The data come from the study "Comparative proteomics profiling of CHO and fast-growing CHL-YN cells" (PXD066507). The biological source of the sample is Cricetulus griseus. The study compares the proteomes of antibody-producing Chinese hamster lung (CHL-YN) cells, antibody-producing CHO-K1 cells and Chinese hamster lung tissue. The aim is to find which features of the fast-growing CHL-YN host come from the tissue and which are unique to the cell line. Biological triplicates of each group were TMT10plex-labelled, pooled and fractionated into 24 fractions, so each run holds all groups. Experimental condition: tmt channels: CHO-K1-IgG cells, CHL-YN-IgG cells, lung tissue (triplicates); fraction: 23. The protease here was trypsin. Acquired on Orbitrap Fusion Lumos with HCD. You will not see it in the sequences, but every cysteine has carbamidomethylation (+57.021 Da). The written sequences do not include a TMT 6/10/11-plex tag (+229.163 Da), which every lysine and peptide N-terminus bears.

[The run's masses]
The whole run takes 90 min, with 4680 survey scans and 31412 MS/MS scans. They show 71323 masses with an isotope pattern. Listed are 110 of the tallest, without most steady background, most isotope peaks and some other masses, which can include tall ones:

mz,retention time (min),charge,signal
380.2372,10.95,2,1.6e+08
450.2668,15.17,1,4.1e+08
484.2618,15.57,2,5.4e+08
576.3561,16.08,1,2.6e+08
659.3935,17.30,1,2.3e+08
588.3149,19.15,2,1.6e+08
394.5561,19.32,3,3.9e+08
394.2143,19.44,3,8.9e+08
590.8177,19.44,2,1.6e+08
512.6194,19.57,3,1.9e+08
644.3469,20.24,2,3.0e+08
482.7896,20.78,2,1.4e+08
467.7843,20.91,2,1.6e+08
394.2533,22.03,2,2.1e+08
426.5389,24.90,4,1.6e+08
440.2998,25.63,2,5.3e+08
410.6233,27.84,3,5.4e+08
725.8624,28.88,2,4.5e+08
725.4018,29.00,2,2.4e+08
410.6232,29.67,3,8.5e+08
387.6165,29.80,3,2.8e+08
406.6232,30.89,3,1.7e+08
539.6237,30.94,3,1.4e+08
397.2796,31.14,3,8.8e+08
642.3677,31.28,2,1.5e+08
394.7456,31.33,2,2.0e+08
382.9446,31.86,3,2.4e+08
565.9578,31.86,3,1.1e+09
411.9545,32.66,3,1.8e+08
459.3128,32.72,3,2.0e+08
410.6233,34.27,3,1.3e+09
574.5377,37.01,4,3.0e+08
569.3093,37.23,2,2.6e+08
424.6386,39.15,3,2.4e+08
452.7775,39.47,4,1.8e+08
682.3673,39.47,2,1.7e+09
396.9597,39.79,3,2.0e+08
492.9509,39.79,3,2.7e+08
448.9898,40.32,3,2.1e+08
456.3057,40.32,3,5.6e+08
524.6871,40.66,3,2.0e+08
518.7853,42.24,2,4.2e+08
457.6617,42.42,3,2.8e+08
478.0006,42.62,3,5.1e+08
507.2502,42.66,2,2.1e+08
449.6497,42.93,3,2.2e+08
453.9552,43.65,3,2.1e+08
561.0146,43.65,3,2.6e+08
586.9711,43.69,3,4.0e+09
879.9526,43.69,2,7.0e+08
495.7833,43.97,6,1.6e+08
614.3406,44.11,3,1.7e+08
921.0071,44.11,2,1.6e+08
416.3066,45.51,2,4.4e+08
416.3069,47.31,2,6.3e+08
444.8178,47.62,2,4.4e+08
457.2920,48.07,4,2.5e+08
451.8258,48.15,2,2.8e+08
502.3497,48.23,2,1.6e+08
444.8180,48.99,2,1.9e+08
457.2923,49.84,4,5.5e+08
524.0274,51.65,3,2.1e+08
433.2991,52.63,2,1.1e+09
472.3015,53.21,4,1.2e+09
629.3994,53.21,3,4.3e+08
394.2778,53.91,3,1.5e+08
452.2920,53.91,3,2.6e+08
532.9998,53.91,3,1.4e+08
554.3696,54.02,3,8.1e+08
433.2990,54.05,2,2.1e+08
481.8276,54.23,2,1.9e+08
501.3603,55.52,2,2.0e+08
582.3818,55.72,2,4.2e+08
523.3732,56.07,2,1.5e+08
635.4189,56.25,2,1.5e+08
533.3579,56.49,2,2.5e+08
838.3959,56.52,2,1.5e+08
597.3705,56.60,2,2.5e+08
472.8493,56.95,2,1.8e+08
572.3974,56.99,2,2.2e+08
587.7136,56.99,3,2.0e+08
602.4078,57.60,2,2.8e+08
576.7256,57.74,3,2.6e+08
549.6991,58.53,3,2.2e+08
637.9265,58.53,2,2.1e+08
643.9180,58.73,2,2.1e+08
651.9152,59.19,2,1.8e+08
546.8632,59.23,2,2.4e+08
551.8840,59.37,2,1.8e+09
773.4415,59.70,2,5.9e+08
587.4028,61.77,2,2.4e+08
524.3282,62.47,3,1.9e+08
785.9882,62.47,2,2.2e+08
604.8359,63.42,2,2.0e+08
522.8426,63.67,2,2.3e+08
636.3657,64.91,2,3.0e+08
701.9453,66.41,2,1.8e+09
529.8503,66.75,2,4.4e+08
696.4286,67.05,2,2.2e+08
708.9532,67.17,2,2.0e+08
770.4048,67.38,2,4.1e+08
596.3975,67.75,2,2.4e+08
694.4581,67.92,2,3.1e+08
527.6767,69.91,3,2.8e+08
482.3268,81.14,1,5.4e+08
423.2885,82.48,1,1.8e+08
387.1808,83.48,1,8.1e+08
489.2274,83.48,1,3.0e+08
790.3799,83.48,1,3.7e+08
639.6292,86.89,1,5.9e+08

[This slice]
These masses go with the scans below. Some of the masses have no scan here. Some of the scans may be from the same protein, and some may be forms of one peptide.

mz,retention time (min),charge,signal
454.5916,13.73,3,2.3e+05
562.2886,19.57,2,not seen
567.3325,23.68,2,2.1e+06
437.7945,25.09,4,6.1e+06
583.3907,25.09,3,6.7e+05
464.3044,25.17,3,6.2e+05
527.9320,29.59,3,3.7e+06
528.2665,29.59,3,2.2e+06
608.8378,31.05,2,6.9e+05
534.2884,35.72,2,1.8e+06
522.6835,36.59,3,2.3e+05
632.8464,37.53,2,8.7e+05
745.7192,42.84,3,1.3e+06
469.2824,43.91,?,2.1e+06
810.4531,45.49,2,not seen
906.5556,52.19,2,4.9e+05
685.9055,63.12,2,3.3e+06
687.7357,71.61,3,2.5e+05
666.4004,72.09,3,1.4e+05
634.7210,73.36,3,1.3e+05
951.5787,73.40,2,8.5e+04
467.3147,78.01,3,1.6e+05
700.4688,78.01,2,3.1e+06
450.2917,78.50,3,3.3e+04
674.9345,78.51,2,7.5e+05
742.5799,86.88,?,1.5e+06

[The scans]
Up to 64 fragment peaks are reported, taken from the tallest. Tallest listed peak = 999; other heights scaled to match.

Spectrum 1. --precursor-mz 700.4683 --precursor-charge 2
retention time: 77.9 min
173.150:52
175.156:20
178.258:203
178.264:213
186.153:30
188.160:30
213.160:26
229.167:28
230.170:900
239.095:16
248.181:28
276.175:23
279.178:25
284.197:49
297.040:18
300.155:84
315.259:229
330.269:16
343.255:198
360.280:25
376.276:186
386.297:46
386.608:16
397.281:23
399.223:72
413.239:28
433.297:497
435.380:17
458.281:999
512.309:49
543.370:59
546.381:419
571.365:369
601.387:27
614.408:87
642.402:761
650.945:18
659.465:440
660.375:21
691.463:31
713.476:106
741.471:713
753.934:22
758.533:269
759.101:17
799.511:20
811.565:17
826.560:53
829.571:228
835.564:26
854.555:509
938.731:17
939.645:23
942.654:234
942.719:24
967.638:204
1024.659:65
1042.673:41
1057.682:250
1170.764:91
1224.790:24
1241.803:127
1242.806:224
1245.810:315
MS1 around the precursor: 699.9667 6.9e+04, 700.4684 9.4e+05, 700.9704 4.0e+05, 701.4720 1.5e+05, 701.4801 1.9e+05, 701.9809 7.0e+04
Proposed sequence: IDLAVLLGK
Est. probability: 0.99
Peaks accounted for: 213.160 = int. VL | 230.170 = whole tag | 284.197 = int. LAV | 300.155 = int. DLA | 315.259 = a1 | 343.255 = b1 | 376.276 = y1 | 397.281 = int. LAVL | 399.223 = int. DLAV | 433.297 = y2 | 458.281 = b2 | 543.370 = a3 | 546.381 = y3 | 571.365 = b3 | 614.408 = a4 | 642.402 = b4 | 659.465 = y4 | 691.463 = precursor-H2O++ | 713.476 = a5 | 741.471 = b5 | 758.533 = y5 | 826.560 = a6 | 829.571 = y6 | 854.555 = b6 | 939.645 = a7 | 942.654 = y7 | 967.638 = b7 | 1024.659 = b8 | 1057.682 = y8

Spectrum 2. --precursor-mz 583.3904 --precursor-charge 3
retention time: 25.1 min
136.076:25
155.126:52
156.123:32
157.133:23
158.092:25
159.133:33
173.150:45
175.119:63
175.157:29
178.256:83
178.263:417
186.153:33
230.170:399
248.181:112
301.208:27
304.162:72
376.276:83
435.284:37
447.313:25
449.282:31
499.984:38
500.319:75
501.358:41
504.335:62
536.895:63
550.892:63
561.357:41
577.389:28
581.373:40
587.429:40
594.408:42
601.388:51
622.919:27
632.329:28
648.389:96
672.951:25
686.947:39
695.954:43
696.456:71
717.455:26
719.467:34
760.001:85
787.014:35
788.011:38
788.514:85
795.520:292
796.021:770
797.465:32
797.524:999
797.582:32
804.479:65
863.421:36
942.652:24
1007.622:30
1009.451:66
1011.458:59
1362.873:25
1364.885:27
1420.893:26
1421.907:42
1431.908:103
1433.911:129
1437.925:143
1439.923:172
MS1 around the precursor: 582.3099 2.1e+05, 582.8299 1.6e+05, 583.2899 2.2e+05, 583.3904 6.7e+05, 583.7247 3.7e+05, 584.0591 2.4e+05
Proposed sequence: KKGVSGQK
Est. probability: 0.90
Peaks accounted for: 230.170 = whole tag | 376.276 = y1 | 501.358 = b3++ | 504.335 = y2 | 550.892 = b4++ | 561.357 = y3 | 577.389 = precursor-H2O+++ | 581.373 = y7++ | 587.429 = b1 | 594.408 = b5++ | 622.919 = b6++ | 648.389 = y4 | 686.947 = b7++ | 804.479 = y6

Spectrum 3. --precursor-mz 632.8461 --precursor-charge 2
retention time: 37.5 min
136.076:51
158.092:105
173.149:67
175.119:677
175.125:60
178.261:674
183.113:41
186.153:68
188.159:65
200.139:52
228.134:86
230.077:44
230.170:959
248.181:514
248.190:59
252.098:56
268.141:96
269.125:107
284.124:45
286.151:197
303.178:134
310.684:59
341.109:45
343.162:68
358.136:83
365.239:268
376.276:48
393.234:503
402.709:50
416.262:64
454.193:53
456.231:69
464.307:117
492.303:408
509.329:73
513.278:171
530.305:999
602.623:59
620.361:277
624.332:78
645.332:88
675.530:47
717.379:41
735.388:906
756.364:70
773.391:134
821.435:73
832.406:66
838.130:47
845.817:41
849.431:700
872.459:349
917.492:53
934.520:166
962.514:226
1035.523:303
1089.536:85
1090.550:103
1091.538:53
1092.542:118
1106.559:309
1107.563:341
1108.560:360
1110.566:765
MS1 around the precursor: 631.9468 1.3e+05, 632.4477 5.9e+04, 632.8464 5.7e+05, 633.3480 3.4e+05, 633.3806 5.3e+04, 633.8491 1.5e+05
Proposed sequence: YVQDNLQR
Est. probability: 0.99
Peaks accounted for: 136.076 = imm Y | 158.092 = y1-NH3 | 175.119 = y1 | 200.139 = int. VQ-CO | 228.134 = int. VQ | 230.077 = int. DN | 230.170 = whole tag | 286.151 = y2-NH3 | 303.178 = y2 | 343.162 = int. VQD | 358.136 = int. QDN | 365.239 = a1 | 393.234 = b1 | 416.262 = y3 | 464.307 = a2 | 492.303 = b2 | 513.278 = y4-NH3 | 530.305 = y4 | 620.361 = b3 | 624.332 = precursor-NH3++ | 645.332 = y5 | 717.379 = b4-H2O | 735.388 = b4 | 756.364 = y6-NH3 | 773.391 = y6 | 821.435 = a5 | 832.406 = b5-NH3 | 849.431 = b5 | 872.459 = y7 | 934.520 = a6 | 962.514 = b6

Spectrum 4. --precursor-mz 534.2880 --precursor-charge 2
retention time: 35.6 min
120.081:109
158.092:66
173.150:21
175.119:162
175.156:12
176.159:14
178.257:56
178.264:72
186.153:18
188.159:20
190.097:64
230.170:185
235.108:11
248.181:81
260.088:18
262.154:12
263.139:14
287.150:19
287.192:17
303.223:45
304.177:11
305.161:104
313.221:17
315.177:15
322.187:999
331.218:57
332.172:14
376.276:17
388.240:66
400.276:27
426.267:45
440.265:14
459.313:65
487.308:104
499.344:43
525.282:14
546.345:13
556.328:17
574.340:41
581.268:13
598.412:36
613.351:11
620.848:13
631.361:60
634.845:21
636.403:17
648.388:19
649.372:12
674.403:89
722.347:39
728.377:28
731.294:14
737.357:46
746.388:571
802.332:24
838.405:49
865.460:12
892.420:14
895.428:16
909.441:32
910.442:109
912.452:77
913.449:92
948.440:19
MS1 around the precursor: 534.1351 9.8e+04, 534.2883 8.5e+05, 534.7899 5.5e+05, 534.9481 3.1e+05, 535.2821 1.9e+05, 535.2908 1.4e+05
Proposed sequence: TGVSGDFR
Est. probability: 0.99
Peaks accounted for: 120.081 = imm F | 158.092 = y1-NH3 | 175.119 = y1 | 230.170 = whole tag | 260.088 = int. SGD | 303.223 = a1 | 304.177 = y2-H2O | 305.161 = y2-NH3 | 322.187 = y2 | 331.218 = b1 | 388.240 = b2 | 459.313 = a3 | 487.308 = b3 | 525.282 = precursor-H2O++ | 546.345 = a4 | 556.328 = b4-H2O | 574.340 = b4 | 581.268 = y5 | 613.351 = b5-H2O | 631.361 = b5 | 728.377 = b6-H2O | 737.357 = y7 | 746.388 = b6

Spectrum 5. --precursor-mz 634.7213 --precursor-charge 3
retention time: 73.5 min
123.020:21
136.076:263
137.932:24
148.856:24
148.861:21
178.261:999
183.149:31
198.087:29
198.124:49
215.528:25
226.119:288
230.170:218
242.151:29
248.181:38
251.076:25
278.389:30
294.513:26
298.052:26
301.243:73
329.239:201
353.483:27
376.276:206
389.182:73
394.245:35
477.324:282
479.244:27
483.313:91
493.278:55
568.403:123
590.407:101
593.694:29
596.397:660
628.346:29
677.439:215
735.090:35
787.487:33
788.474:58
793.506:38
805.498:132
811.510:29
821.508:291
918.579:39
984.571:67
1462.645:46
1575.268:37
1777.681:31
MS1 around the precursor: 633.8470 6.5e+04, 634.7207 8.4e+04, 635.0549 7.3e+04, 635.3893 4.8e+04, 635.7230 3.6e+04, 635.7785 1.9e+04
Proposed sequence: VPGLPQYLQSLTK
Est. probability: 0.99
Peaks accounted for: 136.076 = imm Y | 198.124 = int. PQ-CO | 226.119 = int. PQ | 230.170 = whole tag | 242.151 = int. LQ | 301.243 = a1 | 329.239 = b1 | 376.276 = y1 | 389.182 = int. PQY | 394.245 = y5-H2O++ | 477.324 = y2 | 483.313 = b3 | 493.278 = int. PGLPQ | 568.403 = a4 | 590.407 = y3 | 596.397 = b4 | 677.439 = y4 | 787.487 = y5-H2O | 788.474 = y5-NH3 | 805.498 = y5 | 821.508 = b6 | 918.579 = y6 | 984.571 = b7

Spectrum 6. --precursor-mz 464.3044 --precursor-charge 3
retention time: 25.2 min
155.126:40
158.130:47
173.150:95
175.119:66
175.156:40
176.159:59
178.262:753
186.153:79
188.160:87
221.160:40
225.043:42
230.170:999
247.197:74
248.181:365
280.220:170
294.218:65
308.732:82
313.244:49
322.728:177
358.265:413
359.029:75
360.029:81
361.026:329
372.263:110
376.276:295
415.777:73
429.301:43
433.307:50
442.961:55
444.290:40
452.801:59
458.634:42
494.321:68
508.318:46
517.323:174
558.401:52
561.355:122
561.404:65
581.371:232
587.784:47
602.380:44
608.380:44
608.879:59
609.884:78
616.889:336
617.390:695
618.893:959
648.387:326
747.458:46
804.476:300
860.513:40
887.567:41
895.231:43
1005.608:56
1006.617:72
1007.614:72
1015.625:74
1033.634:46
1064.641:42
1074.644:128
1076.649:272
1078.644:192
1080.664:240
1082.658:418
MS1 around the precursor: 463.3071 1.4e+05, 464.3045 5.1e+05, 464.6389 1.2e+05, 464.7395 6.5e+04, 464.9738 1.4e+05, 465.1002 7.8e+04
Against scan 2, the neutral mass is about 357.26 Da lighter. Recurring here: that scan's y1, y3, y4 and y6. Shifted by that mass, divided by the ion's charge: that scan's b3++ to 322.728 (b2++ here), b4++ to 372.263 (b3++ here), b5++ to 415.777 (b4++ here), b6++ to 444.290 (b5++ here), b7++ to 508.318 (b6++ here).
Proposed sequence: KGVSGQK
Est. probability: 0.99
Peaks accounted for: 230.170 = whole tag | 294.218 = b1++ | 322.728 = b2++ | 358.265 = y1-H2O | 372.263 = b3++ | 376.276 = y1 | 415.777 = b4++ | 444.290 = b5++ | 508.318 = b6++ | 561.355 = y3 | 648.387 = y4 | 747.458 = y5 | 804.476 = y6 | 887.567 = b5 | 1015.625 = b6

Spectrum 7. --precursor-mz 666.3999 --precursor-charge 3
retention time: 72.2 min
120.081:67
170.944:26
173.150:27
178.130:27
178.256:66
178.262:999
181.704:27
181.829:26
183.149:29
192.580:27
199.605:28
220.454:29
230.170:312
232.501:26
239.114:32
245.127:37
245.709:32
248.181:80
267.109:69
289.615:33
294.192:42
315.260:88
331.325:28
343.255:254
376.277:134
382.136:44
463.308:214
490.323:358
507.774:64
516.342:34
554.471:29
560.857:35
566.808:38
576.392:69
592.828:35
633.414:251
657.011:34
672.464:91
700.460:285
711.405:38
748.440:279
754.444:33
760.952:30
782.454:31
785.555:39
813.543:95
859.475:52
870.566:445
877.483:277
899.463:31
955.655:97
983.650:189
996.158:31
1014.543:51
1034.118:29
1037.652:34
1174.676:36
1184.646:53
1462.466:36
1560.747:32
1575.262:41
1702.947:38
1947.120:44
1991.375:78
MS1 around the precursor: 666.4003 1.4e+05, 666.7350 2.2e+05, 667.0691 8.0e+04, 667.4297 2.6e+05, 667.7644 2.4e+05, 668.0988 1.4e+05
Proposed sequence: IFPLLGLHEDGLSK
Est. probability: 0.99
Peaks accounted for: 120.081 = imm F | 230.170 = whole tag | 239.114 = int. HE-CO | 245.127 = int. FP | 267.109 = int. HE | 315.260 = a1 | 343.255 = b1 | 376.277 = y1 | 382.136 = int. HED | 463.308 = y2 | 490.323 = b2 | 507.774 = y7++ | 560.857 = b8++ | 576.392 = y3 | 592.828 = y9++ | 633.414 = y4 | 672.464 = a4 | 700.460 = b4 | 711.405 = b11++ | 748.440 = y5 | 754.444 = y12++ | 785.555 = a5 | 813.543 = b5 | 859.475 = y6-H2O | 870.566 = b6 | 877.483 = y6 | 955.655 = a7 | 983.650 = b7 | 1014.543 = y7 | 1184.646 = y9

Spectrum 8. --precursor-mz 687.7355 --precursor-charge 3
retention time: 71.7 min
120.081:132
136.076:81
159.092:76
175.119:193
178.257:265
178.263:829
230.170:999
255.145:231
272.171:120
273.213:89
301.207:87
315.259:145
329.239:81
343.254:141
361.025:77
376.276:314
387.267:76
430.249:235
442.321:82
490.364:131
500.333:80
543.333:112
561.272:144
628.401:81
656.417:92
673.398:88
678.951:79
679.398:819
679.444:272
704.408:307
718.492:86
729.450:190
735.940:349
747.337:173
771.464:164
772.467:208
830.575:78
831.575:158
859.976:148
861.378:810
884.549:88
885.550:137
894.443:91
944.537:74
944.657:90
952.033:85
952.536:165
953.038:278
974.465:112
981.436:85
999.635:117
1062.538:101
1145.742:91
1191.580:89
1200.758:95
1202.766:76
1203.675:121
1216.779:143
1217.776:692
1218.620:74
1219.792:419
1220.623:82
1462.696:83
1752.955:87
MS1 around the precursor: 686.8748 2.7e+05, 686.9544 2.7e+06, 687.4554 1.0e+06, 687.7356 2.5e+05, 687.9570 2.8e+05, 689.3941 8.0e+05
Proposed sequence: IGKLEGWDLFATPR
Est. probability: 0.99
Peaks accounted for: 120.081 = imm F | 159.092 = imm W | 175.119 = y1 | 230.170 = whole tag | 255.145 = y2-NH3 | 272.171 = y2 | 315.259 = a1 | 343.254 = b1 | 500.333 = b5++ | 679.398 = b8++ | 704.408 = y6 | 735.940 = b9++ | 859.976 = y13++ | 1062.538 = y9 | 1191.580 = y10

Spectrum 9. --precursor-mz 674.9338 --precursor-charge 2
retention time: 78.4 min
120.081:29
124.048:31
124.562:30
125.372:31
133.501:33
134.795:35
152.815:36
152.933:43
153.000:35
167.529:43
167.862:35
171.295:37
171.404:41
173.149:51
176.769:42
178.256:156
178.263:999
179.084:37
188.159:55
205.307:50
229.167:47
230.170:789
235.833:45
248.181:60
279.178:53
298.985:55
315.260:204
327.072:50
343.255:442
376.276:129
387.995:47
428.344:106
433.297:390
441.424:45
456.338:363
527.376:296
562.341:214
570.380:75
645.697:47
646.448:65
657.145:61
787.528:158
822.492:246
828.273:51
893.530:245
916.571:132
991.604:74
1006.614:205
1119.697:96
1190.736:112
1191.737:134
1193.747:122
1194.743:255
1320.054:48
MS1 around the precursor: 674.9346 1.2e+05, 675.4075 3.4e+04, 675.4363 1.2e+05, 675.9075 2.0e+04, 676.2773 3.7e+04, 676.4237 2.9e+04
Proposed sequence: LLAFLEGK
Est. probability: 0.99
Peaks accounted for: 120.081 = imm F | 230.170 = whole tag | 315.260 = a1 | 343.255 = b1 | 376.276 = y1 | 428.344 = a2 | 433.297 = y2 | 456.338 = b2 | 527.376 = b3 | 562.341 = y3 | 787.528 = b5 | 822.492 = y5 | 893.530 = y6 | 916.571 = b6 | 1006.614 = y7

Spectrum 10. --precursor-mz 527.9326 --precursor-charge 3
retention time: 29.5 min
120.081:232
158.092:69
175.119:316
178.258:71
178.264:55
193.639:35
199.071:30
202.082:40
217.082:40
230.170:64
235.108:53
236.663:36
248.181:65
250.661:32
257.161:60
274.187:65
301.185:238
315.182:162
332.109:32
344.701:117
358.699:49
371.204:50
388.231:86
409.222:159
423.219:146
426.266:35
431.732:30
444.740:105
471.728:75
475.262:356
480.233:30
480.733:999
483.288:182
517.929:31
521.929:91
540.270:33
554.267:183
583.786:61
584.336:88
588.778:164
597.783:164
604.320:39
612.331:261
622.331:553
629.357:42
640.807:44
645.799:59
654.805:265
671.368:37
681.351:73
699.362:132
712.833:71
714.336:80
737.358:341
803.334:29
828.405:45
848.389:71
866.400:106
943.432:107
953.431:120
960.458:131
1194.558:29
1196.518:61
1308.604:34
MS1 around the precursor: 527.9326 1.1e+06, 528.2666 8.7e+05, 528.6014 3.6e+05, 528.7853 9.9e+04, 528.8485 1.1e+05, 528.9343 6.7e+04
Proposed sequence: RGGESEDFSNVR
Est. probability: 0.99
Peaks accounted for: 120.081 = imm F | 158.092 = y1-NH3 | 175.119 = y1 | 193.639 = b1++ | 199.071 = int. ES-H2O | 202.082 = int. SN | 217.082 = int. ES | 230.170 = whole tag | 235.108 = int. FS | 250.661 = b3++ | 257.161 = y2-NH3 | 274.187 = y2 | 315.182 = b4++ | 332.109 = int. SED | 358.699 = b5++ | 371.204 = y3-NH3 | 388.231 = y3 | 423.219 = b6++ | 426.266 = b2-NH3 | 471.728 = b7-H2O++ | 475.262 = y4 | 480.733 = b7++ | 483.288 = b3-NH3 | 521.929 = precursor-H2O+++ | 554.267 = b8++ | 588.778 = b9-H2O++ | 597.783 = b9++ | 604.320 = y5-H2O | 612.331 = b4-NH3 | 622.331 = y5 | 629.357 = b4 | 645.799 = b10-H2O++ | 654.805 = b10++ | 699.362 = b5-NH3 | 737.358 = y6 | 828.405 = b6-NH3 | 848.389 = y7-H2O | 866.400 = y7 | 943.432 = b7-NH3 | 953.431 = y8 | 960.458 = b7 | 1194.558 = b9 | 1196.518 = y11 | 1308.604 = b10

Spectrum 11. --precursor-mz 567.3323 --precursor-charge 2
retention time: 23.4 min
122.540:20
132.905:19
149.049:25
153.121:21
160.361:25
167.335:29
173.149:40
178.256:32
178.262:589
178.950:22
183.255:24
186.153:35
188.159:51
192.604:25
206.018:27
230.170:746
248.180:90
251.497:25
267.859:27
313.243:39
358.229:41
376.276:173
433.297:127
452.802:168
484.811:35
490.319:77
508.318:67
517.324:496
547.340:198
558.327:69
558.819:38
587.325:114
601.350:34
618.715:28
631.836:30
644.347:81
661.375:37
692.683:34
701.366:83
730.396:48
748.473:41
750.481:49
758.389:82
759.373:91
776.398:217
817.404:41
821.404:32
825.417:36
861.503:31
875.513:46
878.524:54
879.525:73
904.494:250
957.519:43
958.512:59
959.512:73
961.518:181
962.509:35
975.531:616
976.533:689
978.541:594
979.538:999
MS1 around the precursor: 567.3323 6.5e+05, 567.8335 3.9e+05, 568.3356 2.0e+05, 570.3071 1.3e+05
Proposed sequence: DLEGGGK
Est. probability: 0.25
Peaks accounted for: 230.170 = whole tag | 376.276 = y1 | 433.297 = y2 | 490.319 = y3 | 547.340 = y4 | 558.327 = precursor-H2O++ | 558.819 = precursor-NH3++ | 587.325 = b3 | 644.347 = b4 | 701.366 = b5 | 730.396 = a6 | 758.389 = b6

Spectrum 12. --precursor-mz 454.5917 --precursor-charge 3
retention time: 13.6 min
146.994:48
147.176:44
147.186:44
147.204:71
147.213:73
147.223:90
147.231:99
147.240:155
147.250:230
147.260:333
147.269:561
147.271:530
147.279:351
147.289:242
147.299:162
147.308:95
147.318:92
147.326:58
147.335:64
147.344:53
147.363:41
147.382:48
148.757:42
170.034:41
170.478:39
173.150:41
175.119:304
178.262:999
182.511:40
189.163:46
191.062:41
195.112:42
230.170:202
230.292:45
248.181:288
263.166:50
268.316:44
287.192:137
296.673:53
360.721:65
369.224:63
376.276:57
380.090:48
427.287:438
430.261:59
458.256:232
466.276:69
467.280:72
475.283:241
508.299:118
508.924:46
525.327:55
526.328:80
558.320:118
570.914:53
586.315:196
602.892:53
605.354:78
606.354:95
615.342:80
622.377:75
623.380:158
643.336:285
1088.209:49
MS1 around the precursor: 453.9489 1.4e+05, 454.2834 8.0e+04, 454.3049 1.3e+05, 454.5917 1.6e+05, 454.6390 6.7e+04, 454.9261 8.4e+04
Proposed sequence: GGGGQGPPPPRR
Est. probability: 0.95
Peaks accounted for: 175.119 = y1 | 230.170 = whole tag | 263.166 = y4++ | 287.192 = b1 | 430.261 = a4 | 458.256 = b4 | 508.299 = y4-NH3 | 525.327 = y4 | 558.320 = a5 | 586.315 = b5 | 605.354 = y5-NH3 | 615.342 = a6 | 622.377 = y5 | 643.336 = b6

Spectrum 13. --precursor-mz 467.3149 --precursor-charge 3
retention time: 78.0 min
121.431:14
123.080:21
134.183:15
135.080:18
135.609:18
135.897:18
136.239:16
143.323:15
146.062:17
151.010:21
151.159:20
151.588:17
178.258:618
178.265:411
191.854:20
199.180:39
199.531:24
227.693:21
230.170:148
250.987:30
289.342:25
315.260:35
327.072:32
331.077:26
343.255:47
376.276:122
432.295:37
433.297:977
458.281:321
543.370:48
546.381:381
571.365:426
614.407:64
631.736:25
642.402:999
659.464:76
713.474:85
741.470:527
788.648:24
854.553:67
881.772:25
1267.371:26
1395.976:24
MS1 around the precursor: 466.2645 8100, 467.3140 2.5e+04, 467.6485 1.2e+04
The same neutral mass as scan 1, in a different charge state and at about the same time. Shared peaks include that scan's b3, b4, b5, b6, y1, y2, y3 and y4.
Proposed sequence: IDLAVLLGK
Est. probability: 0.99
Peaks accounted for: 230.170 = whole tag | 315.260 = a1 | 343.255 = b1 | 376.276 = y1 | 433.297 = y2 | 458.281 = b2 | 543.370 = a3 | 546.381 = y3 | 571.365 = b3 | 614.407 = a4 | 642.402 = b4 | 659.464 = y4 | 713.474 = a5 | 741.470 = b5 | 854.553 = b6

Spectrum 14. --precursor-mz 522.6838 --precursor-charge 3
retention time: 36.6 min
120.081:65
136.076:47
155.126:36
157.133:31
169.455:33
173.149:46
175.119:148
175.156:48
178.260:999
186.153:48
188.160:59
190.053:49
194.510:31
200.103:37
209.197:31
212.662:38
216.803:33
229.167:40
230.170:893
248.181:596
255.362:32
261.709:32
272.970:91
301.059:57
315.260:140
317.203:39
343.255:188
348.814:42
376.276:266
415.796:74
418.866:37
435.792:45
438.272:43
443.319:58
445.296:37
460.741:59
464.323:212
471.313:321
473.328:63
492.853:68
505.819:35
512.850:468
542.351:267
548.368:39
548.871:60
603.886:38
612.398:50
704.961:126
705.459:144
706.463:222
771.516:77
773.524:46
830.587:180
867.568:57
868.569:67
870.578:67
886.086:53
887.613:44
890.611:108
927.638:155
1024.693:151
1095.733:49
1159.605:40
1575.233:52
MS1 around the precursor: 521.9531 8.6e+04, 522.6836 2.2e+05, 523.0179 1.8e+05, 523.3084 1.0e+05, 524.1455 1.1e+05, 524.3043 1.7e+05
Proposed sequence: IQAPPPKK
Est. probability: 0.99
Peaks accounted for: 230.170 = whole tag | 315.260 = a1 | 343.255 = b1 | 376.276 = y1 | 415.796 = y3++ | 443.319 = a2 | 464.323 = y4++ | 471.313 = b2 | 512.850 = y5++ | 542.351 = b3 | 548.368 = y6++ | 603.886 = y7-NH3++ | 612.398 = y7++ | 830.587 = y3 | 927.638 = y4 | 1024.693 = y5 | 1095.733 = y6

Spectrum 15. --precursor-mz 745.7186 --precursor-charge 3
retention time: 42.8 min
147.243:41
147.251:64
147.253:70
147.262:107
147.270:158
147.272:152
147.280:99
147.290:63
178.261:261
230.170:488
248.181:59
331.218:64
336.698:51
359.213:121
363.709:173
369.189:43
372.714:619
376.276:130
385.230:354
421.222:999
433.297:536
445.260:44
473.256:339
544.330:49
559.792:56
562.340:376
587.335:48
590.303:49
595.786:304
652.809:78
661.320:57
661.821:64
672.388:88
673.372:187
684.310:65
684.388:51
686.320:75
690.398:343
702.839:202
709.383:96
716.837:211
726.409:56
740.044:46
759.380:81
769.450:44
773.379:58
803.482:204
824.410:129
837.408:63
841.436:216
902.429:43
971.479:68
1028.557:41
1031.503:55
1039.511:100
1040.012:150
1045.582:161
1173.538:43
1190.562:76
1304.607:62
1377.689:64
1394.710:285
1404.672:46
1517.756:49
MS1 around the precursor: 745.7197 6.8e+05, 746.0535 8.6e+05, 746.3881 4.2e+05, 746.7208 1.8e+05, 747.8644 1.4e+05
Proposed sequence: ENPRN[+0.9840]FSDNQLQEGK
Est. probability: 0.99
Peaks accounted for: 230.170 = whole tag | 331.218 = a1 | 336.698 = y4-H2O++ | 359.213 = b1 | 363.709 = b4++ | 369.189 = int. PRN[+0.9840] | 376.276 = y1 | 421.222 = b5++ | 433.297 = y2 | 445.260 = a2 | 473.256 = b2 | 544.330 = y3-H2O | 562.340 = y3 | 595.786 = b8++ | 652.809 = b9++ | 672.388 = y4-H2O | 673.372 = y4-NH3 | 690.398 = y4 | 709.383 = b4-NH3 | 716.837 = b10++ | 726.409 = b4 | 740.044 = precursor-NH3+++ | 773.379 = b11++ | 803.482 = y5 | 824.410 = b5-NH3 | 837.408 = b12++ | 841.436 = b5 | 971.479 = b6-NH3 | 1028.557 = y7-NH3 | 1045.582 = y7 | 1173.538 = b8-NH3 | 1190.562 = b8 | 1304.607 = b9 | 1377.689 = y10-NH3 | 1394.710 = y10

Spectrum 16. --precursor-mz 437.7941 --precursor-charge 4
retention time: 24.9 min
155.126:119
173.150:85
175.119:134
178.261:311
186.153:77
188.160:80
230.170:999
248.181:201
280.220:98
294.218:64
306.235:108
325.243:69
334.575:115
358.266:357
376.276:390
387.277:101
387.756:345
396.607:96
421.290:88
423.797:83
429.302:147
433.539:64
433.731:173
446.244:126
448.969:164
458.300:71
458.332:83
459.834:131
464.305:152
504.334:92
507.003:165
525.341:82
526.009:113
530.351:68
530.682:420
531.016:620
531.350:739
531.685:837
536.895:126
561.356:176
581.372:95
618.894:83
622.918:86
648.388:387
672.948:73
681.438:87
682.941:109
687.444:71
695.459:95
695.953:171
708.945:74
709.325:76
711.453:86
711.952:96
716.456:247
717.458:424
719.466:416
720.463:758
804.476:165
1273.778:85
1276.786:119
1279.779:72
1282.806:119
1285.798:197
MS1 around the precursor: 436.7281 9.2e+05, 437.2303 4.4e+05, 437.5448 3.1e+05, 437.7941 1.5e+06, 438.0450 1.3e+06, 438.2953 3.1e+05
Same neutral mass as scan 2, in a different charge state and at about the same time. Recurring here: scan 2's b6++, y1, y2, y3, y4, y6 and y7++.
Proposed sequence: KKGVSGQK
Est. probability: 0.90
Peaks accounted for: 230.170 = whole tag | 294.218 = b1++ | 334.575 = b3+++ | 358.266 = y1-H2O | 376.276 = y1 | 396.607 = b5+++ | 433.539 = precursor-NH3++++ | 458.300 = b7+++ | 504.334 = y2 | 561.356 = y3 | 581.372 = y7++ | 622.918 = b6++ | 648.388 = y4 | 804.476 = y6

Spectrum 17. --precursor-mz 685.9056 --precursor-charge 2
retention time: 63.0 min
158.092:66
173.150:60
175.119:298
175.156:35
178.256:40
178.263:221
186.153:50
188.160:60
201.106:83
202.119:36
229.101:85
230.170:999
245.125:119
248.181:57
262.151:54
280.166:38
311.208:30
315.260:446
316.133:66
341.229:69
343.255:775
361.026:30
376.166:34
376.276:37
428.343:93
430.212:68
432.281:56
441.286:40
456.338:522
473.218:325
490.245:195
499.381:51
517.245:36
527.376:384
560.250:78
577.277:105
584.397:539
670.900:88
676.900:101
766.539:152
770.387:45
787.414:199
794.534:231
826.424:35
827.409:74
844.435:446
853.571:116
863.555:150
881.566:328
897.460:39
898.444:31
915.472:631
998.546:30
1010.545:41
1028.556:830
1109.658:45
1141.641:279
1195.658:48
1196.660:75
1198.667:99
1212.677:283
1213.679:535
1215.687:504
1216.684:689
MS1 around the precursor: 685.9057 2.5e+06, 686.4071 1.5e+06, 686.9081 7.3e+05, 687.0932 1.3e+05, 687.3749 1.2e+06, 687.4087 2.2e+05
Proposed sequence: LLAGPLSPMSR
Est. probability: 0.99
Peaks accounted for: 158.092 = y1-NH3 | 175.119 = y1 | 201.106 = int. PM-CO | 229.101 = int. PM | 230.170 = whole tag | 245.125 = y2-NH3 | 262.151 = y2 | 315.260 = a1 | 316.133 = int. SPM | 343.255 = b1 | 376.166 = y3-NH3 | 428.343 = a2 | 456.338 = b2 | 473.218 = y4-NH3 | 490.245 = y4 | 499.381 = a3 | 527.376 = b3 | 560.250 = y5-NH3 | 577.277 = y5 | 584.397 = b4 | 676.900 = precursor-H2O++ | 766.539 = a6 | 770.387 = y7-NH3 | 787.414 = y7 | 794.534 = b6 | 826.424 = y8-H2O | 827.409 = y8-NH3 | 844.435 = y8 | 853.571 = a7 | 863.555 = b7-H2O | 881.566 = b7 | 897.460 = y9-H2O | 898.444 = y9-NH3 | 915.472 = y9 | 1010.545 = y10-H2O | 1028.556 = y10 | 1109.658 = b9

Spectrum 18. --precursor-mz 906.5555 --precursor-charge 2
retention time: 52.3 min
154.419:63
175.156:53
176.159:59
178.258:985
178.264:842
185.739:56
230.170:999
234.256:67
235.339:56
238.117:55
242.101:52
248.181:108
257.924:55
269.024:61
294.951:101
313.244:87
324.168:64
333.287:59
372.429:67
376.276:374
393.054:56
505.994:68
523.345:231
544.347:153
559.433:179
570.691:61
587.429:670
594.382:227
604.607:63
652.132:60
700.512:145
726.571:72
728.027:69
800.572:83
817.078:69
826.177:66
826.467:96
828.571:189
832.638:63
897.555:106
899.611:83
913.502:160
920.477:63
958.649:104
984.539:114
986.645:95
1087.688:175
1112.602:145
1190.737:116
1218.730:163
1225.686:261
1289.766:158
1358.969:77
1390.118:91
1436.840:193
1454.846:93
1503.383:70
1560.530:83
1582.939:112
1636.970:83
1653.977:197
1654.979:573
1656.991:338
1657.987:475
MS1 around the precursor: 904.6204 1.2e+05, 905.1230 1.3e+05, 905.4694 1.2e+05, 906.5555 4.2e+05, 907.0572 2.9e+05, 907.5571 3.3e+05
Proposed sequence: KIQASTMAFK
Est. probability: 0.99
Peaks accounted for: 230.170 = whole tag | 376.276 = y1 | 523.345 = y2 | 544.347 = b6++ | 559.433 = a1 | 587.429 = b1 | 594.382 = y3 | 700.512 = b2 | 800.572 = a3 | 826.467 = y5 | 828.571 = b3 | 897.555 = precursor-H2O++ | 899.611 = b4 | 913.502 = y6 | 958.649 = a5 | 984.539 = y7 | 986.645 = b5 | 1087.688 = b6 | 1112.602 = y8 | 1190.737 = a7 | 1218.730 = b7 | 1225.686 = y9 | 1289.766 = b8 | 1436.840 = b9

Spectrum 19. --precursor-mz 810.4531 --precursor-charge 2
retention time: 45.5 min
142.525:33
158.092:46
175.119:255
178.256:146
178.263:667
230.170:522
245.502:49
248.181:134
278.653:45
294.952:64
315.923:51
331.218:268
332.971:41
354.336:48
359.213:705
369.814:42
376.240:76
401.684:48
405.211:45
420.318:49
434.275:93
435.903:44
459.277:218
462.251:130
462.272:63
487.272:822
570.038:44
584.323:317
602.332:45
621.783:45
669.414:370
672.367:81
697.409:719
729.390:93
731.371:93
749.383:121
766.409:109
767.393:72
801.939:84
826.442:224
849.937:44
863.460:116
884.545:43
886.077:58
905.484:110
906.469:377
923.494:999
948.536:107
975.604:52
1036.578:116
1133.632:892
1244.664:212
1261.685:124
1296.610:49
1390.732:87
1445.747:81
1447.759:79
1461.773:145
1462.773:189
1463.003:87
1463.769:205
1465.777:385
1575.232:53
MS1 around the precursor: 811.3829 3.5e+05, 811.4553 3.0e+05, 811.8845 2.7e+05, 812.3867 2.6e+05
Proposed sequence: EQPLPPGPIGTER
Est. probability: 0.99
Peaks accounted for: 158.092 = y1-NH3 | 175.119 = y1 | 230.170 = whole tag | 331.218 = a1 | 359.213 = b1 | 405.211 = y3 | 459.277 = a2 | 462.251 = y9++ | 462.272 = int. PLPPG | 487.272 = b2 | 584.323 = b3 | 669.414 = a4 | 672.367 = y6 | 697.409 = b4 | 729.390 = y7 | 801.939 = precursor-NH3++ | 826.442 = y8 | 905.484 = y9-H2O | 906.469 = y9-NH3 | 923.494 = y9 | 948.536 = b7 | 1036.578 = y10 | 1133.632 = y11 | 1244.664 = y12-NH3 | 1261.685 = y12

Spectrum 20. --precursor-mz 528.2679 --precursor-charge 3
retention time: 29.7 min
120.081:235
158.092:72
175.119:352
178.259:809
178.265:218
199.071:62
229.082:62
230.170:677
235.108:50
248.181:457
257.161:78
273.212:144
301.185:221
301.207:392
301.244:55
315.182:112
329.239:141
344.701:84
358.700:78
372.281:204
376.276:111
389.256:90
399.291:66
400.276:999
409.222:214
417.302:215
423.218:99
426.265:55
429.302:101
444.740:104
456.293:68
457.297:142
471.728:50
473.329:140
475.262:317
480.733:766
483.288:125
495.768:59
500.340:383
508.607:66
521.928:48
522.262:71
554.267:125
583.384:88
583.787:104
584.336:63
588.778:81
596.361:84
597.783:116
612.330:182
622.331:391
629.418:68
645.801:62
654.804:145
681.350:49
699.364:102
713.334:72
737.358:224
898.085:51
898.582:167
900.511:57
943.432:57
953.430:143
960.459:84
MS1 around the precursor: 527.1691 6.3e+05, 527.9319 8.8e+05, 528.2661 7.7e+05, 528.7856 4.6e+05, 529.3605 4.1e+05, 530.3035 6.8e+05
Proposed sequence: RGGESEDFSNVR via the M+1 peak
Est. probability: 0.99
Peaks accounted for: 120.081 = imm F | 158.092 = y1-NH3 | 175.119 = y1 | 230.170 = whole tag | 257.161 = y2-NH3 | 315.182 = b4++ | 358.700 = b5++ | 423.218 = b6++ | 426.265 = b2-NH3 | 471.728 = b7-H2O++ | 475.262 = y4 | 480.733 = b7++ | 483.288 = b3-NH3 | 521.928 = precursor-H2O+++ | 522.262 = precursor-NH3+++ | 554.267 = b8++ | 588.778 = b9-H2O++ | 597.783 = b9++ | 612.330 = b4-NH3 | 622.331 = y5 | 645.801 = b10-H2O++ | 654.804 = b10++ | 699.364 = b5-NH3 | 737.358 = y6 | 943.432 = b7-NH3 | 953.430 = y8 | 960.459 = b7

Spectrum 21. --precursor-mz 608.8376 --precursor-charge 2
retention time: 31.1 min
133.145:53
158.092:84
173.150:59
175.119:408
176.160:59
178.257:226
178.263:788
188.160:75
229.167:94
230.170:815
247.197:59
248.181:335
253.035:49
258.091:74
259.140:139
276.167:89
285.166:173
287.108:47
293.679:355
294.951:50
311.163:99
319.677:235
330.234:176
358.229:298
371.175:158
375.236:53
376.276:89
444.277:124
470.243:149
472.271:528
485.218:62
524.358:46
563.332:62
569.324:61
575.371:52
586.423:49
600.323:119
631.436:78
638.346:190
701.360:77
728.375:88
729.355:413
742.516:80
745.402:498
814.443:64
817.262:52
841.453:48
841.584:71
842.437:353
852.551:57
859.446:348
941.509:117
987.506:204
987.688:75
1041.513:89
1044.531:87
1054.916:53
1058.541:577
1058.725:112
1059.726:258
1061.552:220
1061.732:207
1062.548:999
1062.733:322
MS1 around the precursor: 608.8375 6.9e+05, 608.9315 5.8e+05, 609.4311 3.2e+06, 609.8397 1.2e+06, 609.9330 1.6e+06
Proposed sequence: QNPCLVTR
Est. probability: 0.99
Peaks accounted for: 158.092 = y1-NH3 | 175.119 = y1 | 230.170 = whole tag | 259.140 = y2-NH3 | 276.167 = y2 | 330.234 = a1 | 358.229 = b1 | 371.175 = int. PCL | 375.236 = y3 | 444.277 = a2 | 470.243 = int. PCLV | 472.271 = b2 | 485.218 = int. NPCL | 569.324 = b3 | 600.323 = precursor-NH3++ | 701.360 = a4 | 728.375 = y6-NH3 | 729.355 = b4 | 745.402 = y6 | 814.443 = a5 | 842.437 = b5 | 859.446 = y7 | 941.509 = b6

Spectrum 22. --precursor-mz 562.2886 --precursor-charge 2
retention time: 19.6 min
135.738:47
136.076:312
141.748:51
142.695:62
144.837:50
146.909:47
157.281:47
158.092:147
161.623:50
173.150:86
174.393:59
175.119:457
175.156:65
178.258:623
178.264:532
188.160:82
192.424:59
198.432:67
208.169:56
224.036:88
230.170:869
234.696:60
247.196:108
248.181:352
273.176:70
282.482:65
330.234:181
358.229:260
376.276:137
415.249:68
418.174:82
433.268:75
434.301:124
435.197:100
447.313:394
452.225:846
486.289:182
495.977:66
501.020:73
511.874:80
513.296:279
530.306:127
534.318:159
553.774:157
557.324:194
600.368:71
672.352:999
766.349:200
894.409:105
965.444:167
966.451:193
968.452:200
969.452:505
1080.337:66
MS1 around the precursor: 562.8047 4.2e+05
Proposed sequence: QGAADYNR
Est. probability: 0.98
Peaks accounted for: 136.076 = imm Y | 158.092 = y1-NH3 | 175.119 = y1 | 230.170 = whole tag | 330.234 = a1 | 358.229 = b1 | 415.249 = b2 | 435.197 = y3-NH3 | 452.225 = y3 | 486.289 = b3 | 553.774 = precursor-NH3++ | 557.324 = b4 | 672.352 = b5 | 766.349 = y7

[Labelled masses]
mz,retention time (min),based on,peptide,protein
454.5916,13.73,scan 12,GGGGQGPPPPRR,Prrc2a
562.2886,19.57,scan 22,QGAADYNR,Mtrr
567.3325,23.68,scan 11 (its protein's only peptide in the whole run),DLEGGGK (only a guess),"CUNH5orf49, if the peptide is right (rests on one peptide)"
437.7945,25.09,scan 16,KKGVSGQK,Ubap2l
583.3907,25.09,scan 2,KKGVSGQK,Ubap2l
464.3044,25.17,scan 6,KGVSGQK,Ubap2l
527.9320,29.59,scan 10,RGGESEDFSNVR,ATP-dependent zinc metalloprotease YME1L1 (G3HT37)
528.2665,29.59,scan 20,RGGESEDFSNVR via the M+1 peak,ATP-dependent zinc metalloprotease YME1L1 (G3HT37)
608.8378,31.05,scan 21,QNPCLVTR,Thada
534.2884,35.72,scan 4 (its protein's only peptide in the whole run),TGVSGDFR,Nqo2 (rests on one peptide)
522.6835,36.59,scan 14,IQAPPPKK,Prrc2a
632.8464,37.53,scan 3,YVQDNLQR,Mtrr
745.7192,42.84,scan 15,ENPRN[+0.9840]FSDNQLQEGK,Tagln2
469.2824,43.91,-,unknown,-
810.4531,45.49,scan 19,EQPLPPGPIGTER,Prrc2a
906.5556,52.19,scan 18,KIQASTMAFK,Tagln2
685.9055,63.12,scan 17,LLAGPLSPMSR,Prrc2a
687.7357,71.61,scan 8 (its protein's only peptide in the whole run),IGKLEGWDLFATPR,NADH dehydrogenase [ubiquinone] 1 alpha subcomplex subunit 11 (A0A8C2MZV8) (rests on one peptide)
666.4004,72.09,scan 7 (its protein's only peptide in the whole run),IFPLLGLHEDGLSK,Cog4 (rests on one peptide)
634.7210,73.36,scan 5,VPGLPQYLQSLTK,Thada
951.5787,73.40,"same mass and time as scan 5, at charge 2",VPGLPQYLQSLTK,Thada
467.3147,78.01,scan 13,IDLAVLLGK,Ubap2l
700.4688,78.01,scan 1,IDLAVLLGK,Ubap2l
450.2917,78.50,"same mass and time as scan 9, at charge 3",LLAFLEGK,Thada
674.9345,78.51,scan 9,LLAFLEGK,Thada
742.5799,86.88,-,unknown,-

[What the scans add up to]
- Scans 1, 2, 6, 13 and 16: 3 peptides of Ubiquitin-associated protein 2-like isoform X29 (Ubap2l, A0A9J7JBD5). These scans cover residues 102-109 and 313-321 of its 1135 residues.
- Scans 3 and 22: 2 peptides of Methionine synthase reductase (Mtrr, A0A8C2M928). These scans cover residues 407-414 and 623-630 of its 697 residues.
- Scans 5, 9 and 21: 3 peptides of tRNA (32-2'-O)-methyltransferase regulator THADA (Thada, A0A9J7G4P3). These scans cover residues 1475-1482, 1535-1547 and 1964-1971 of its 1995 residues.
- Scans 12, 14, 17 and 19: 4 peptides of Protein PRRC2A isoform X2 (Prrc2a, A0A9J7F0M1). These scans cover residues 880-887, 909-920, 1218-1228 and 1742-1754 of its 2174 residues.
- Scans 15 and 18: 2 peptides of Transgelin (Tagln2, G3H7Z2). These scans cover residues 79-88 and 157-171 of its 199 residues.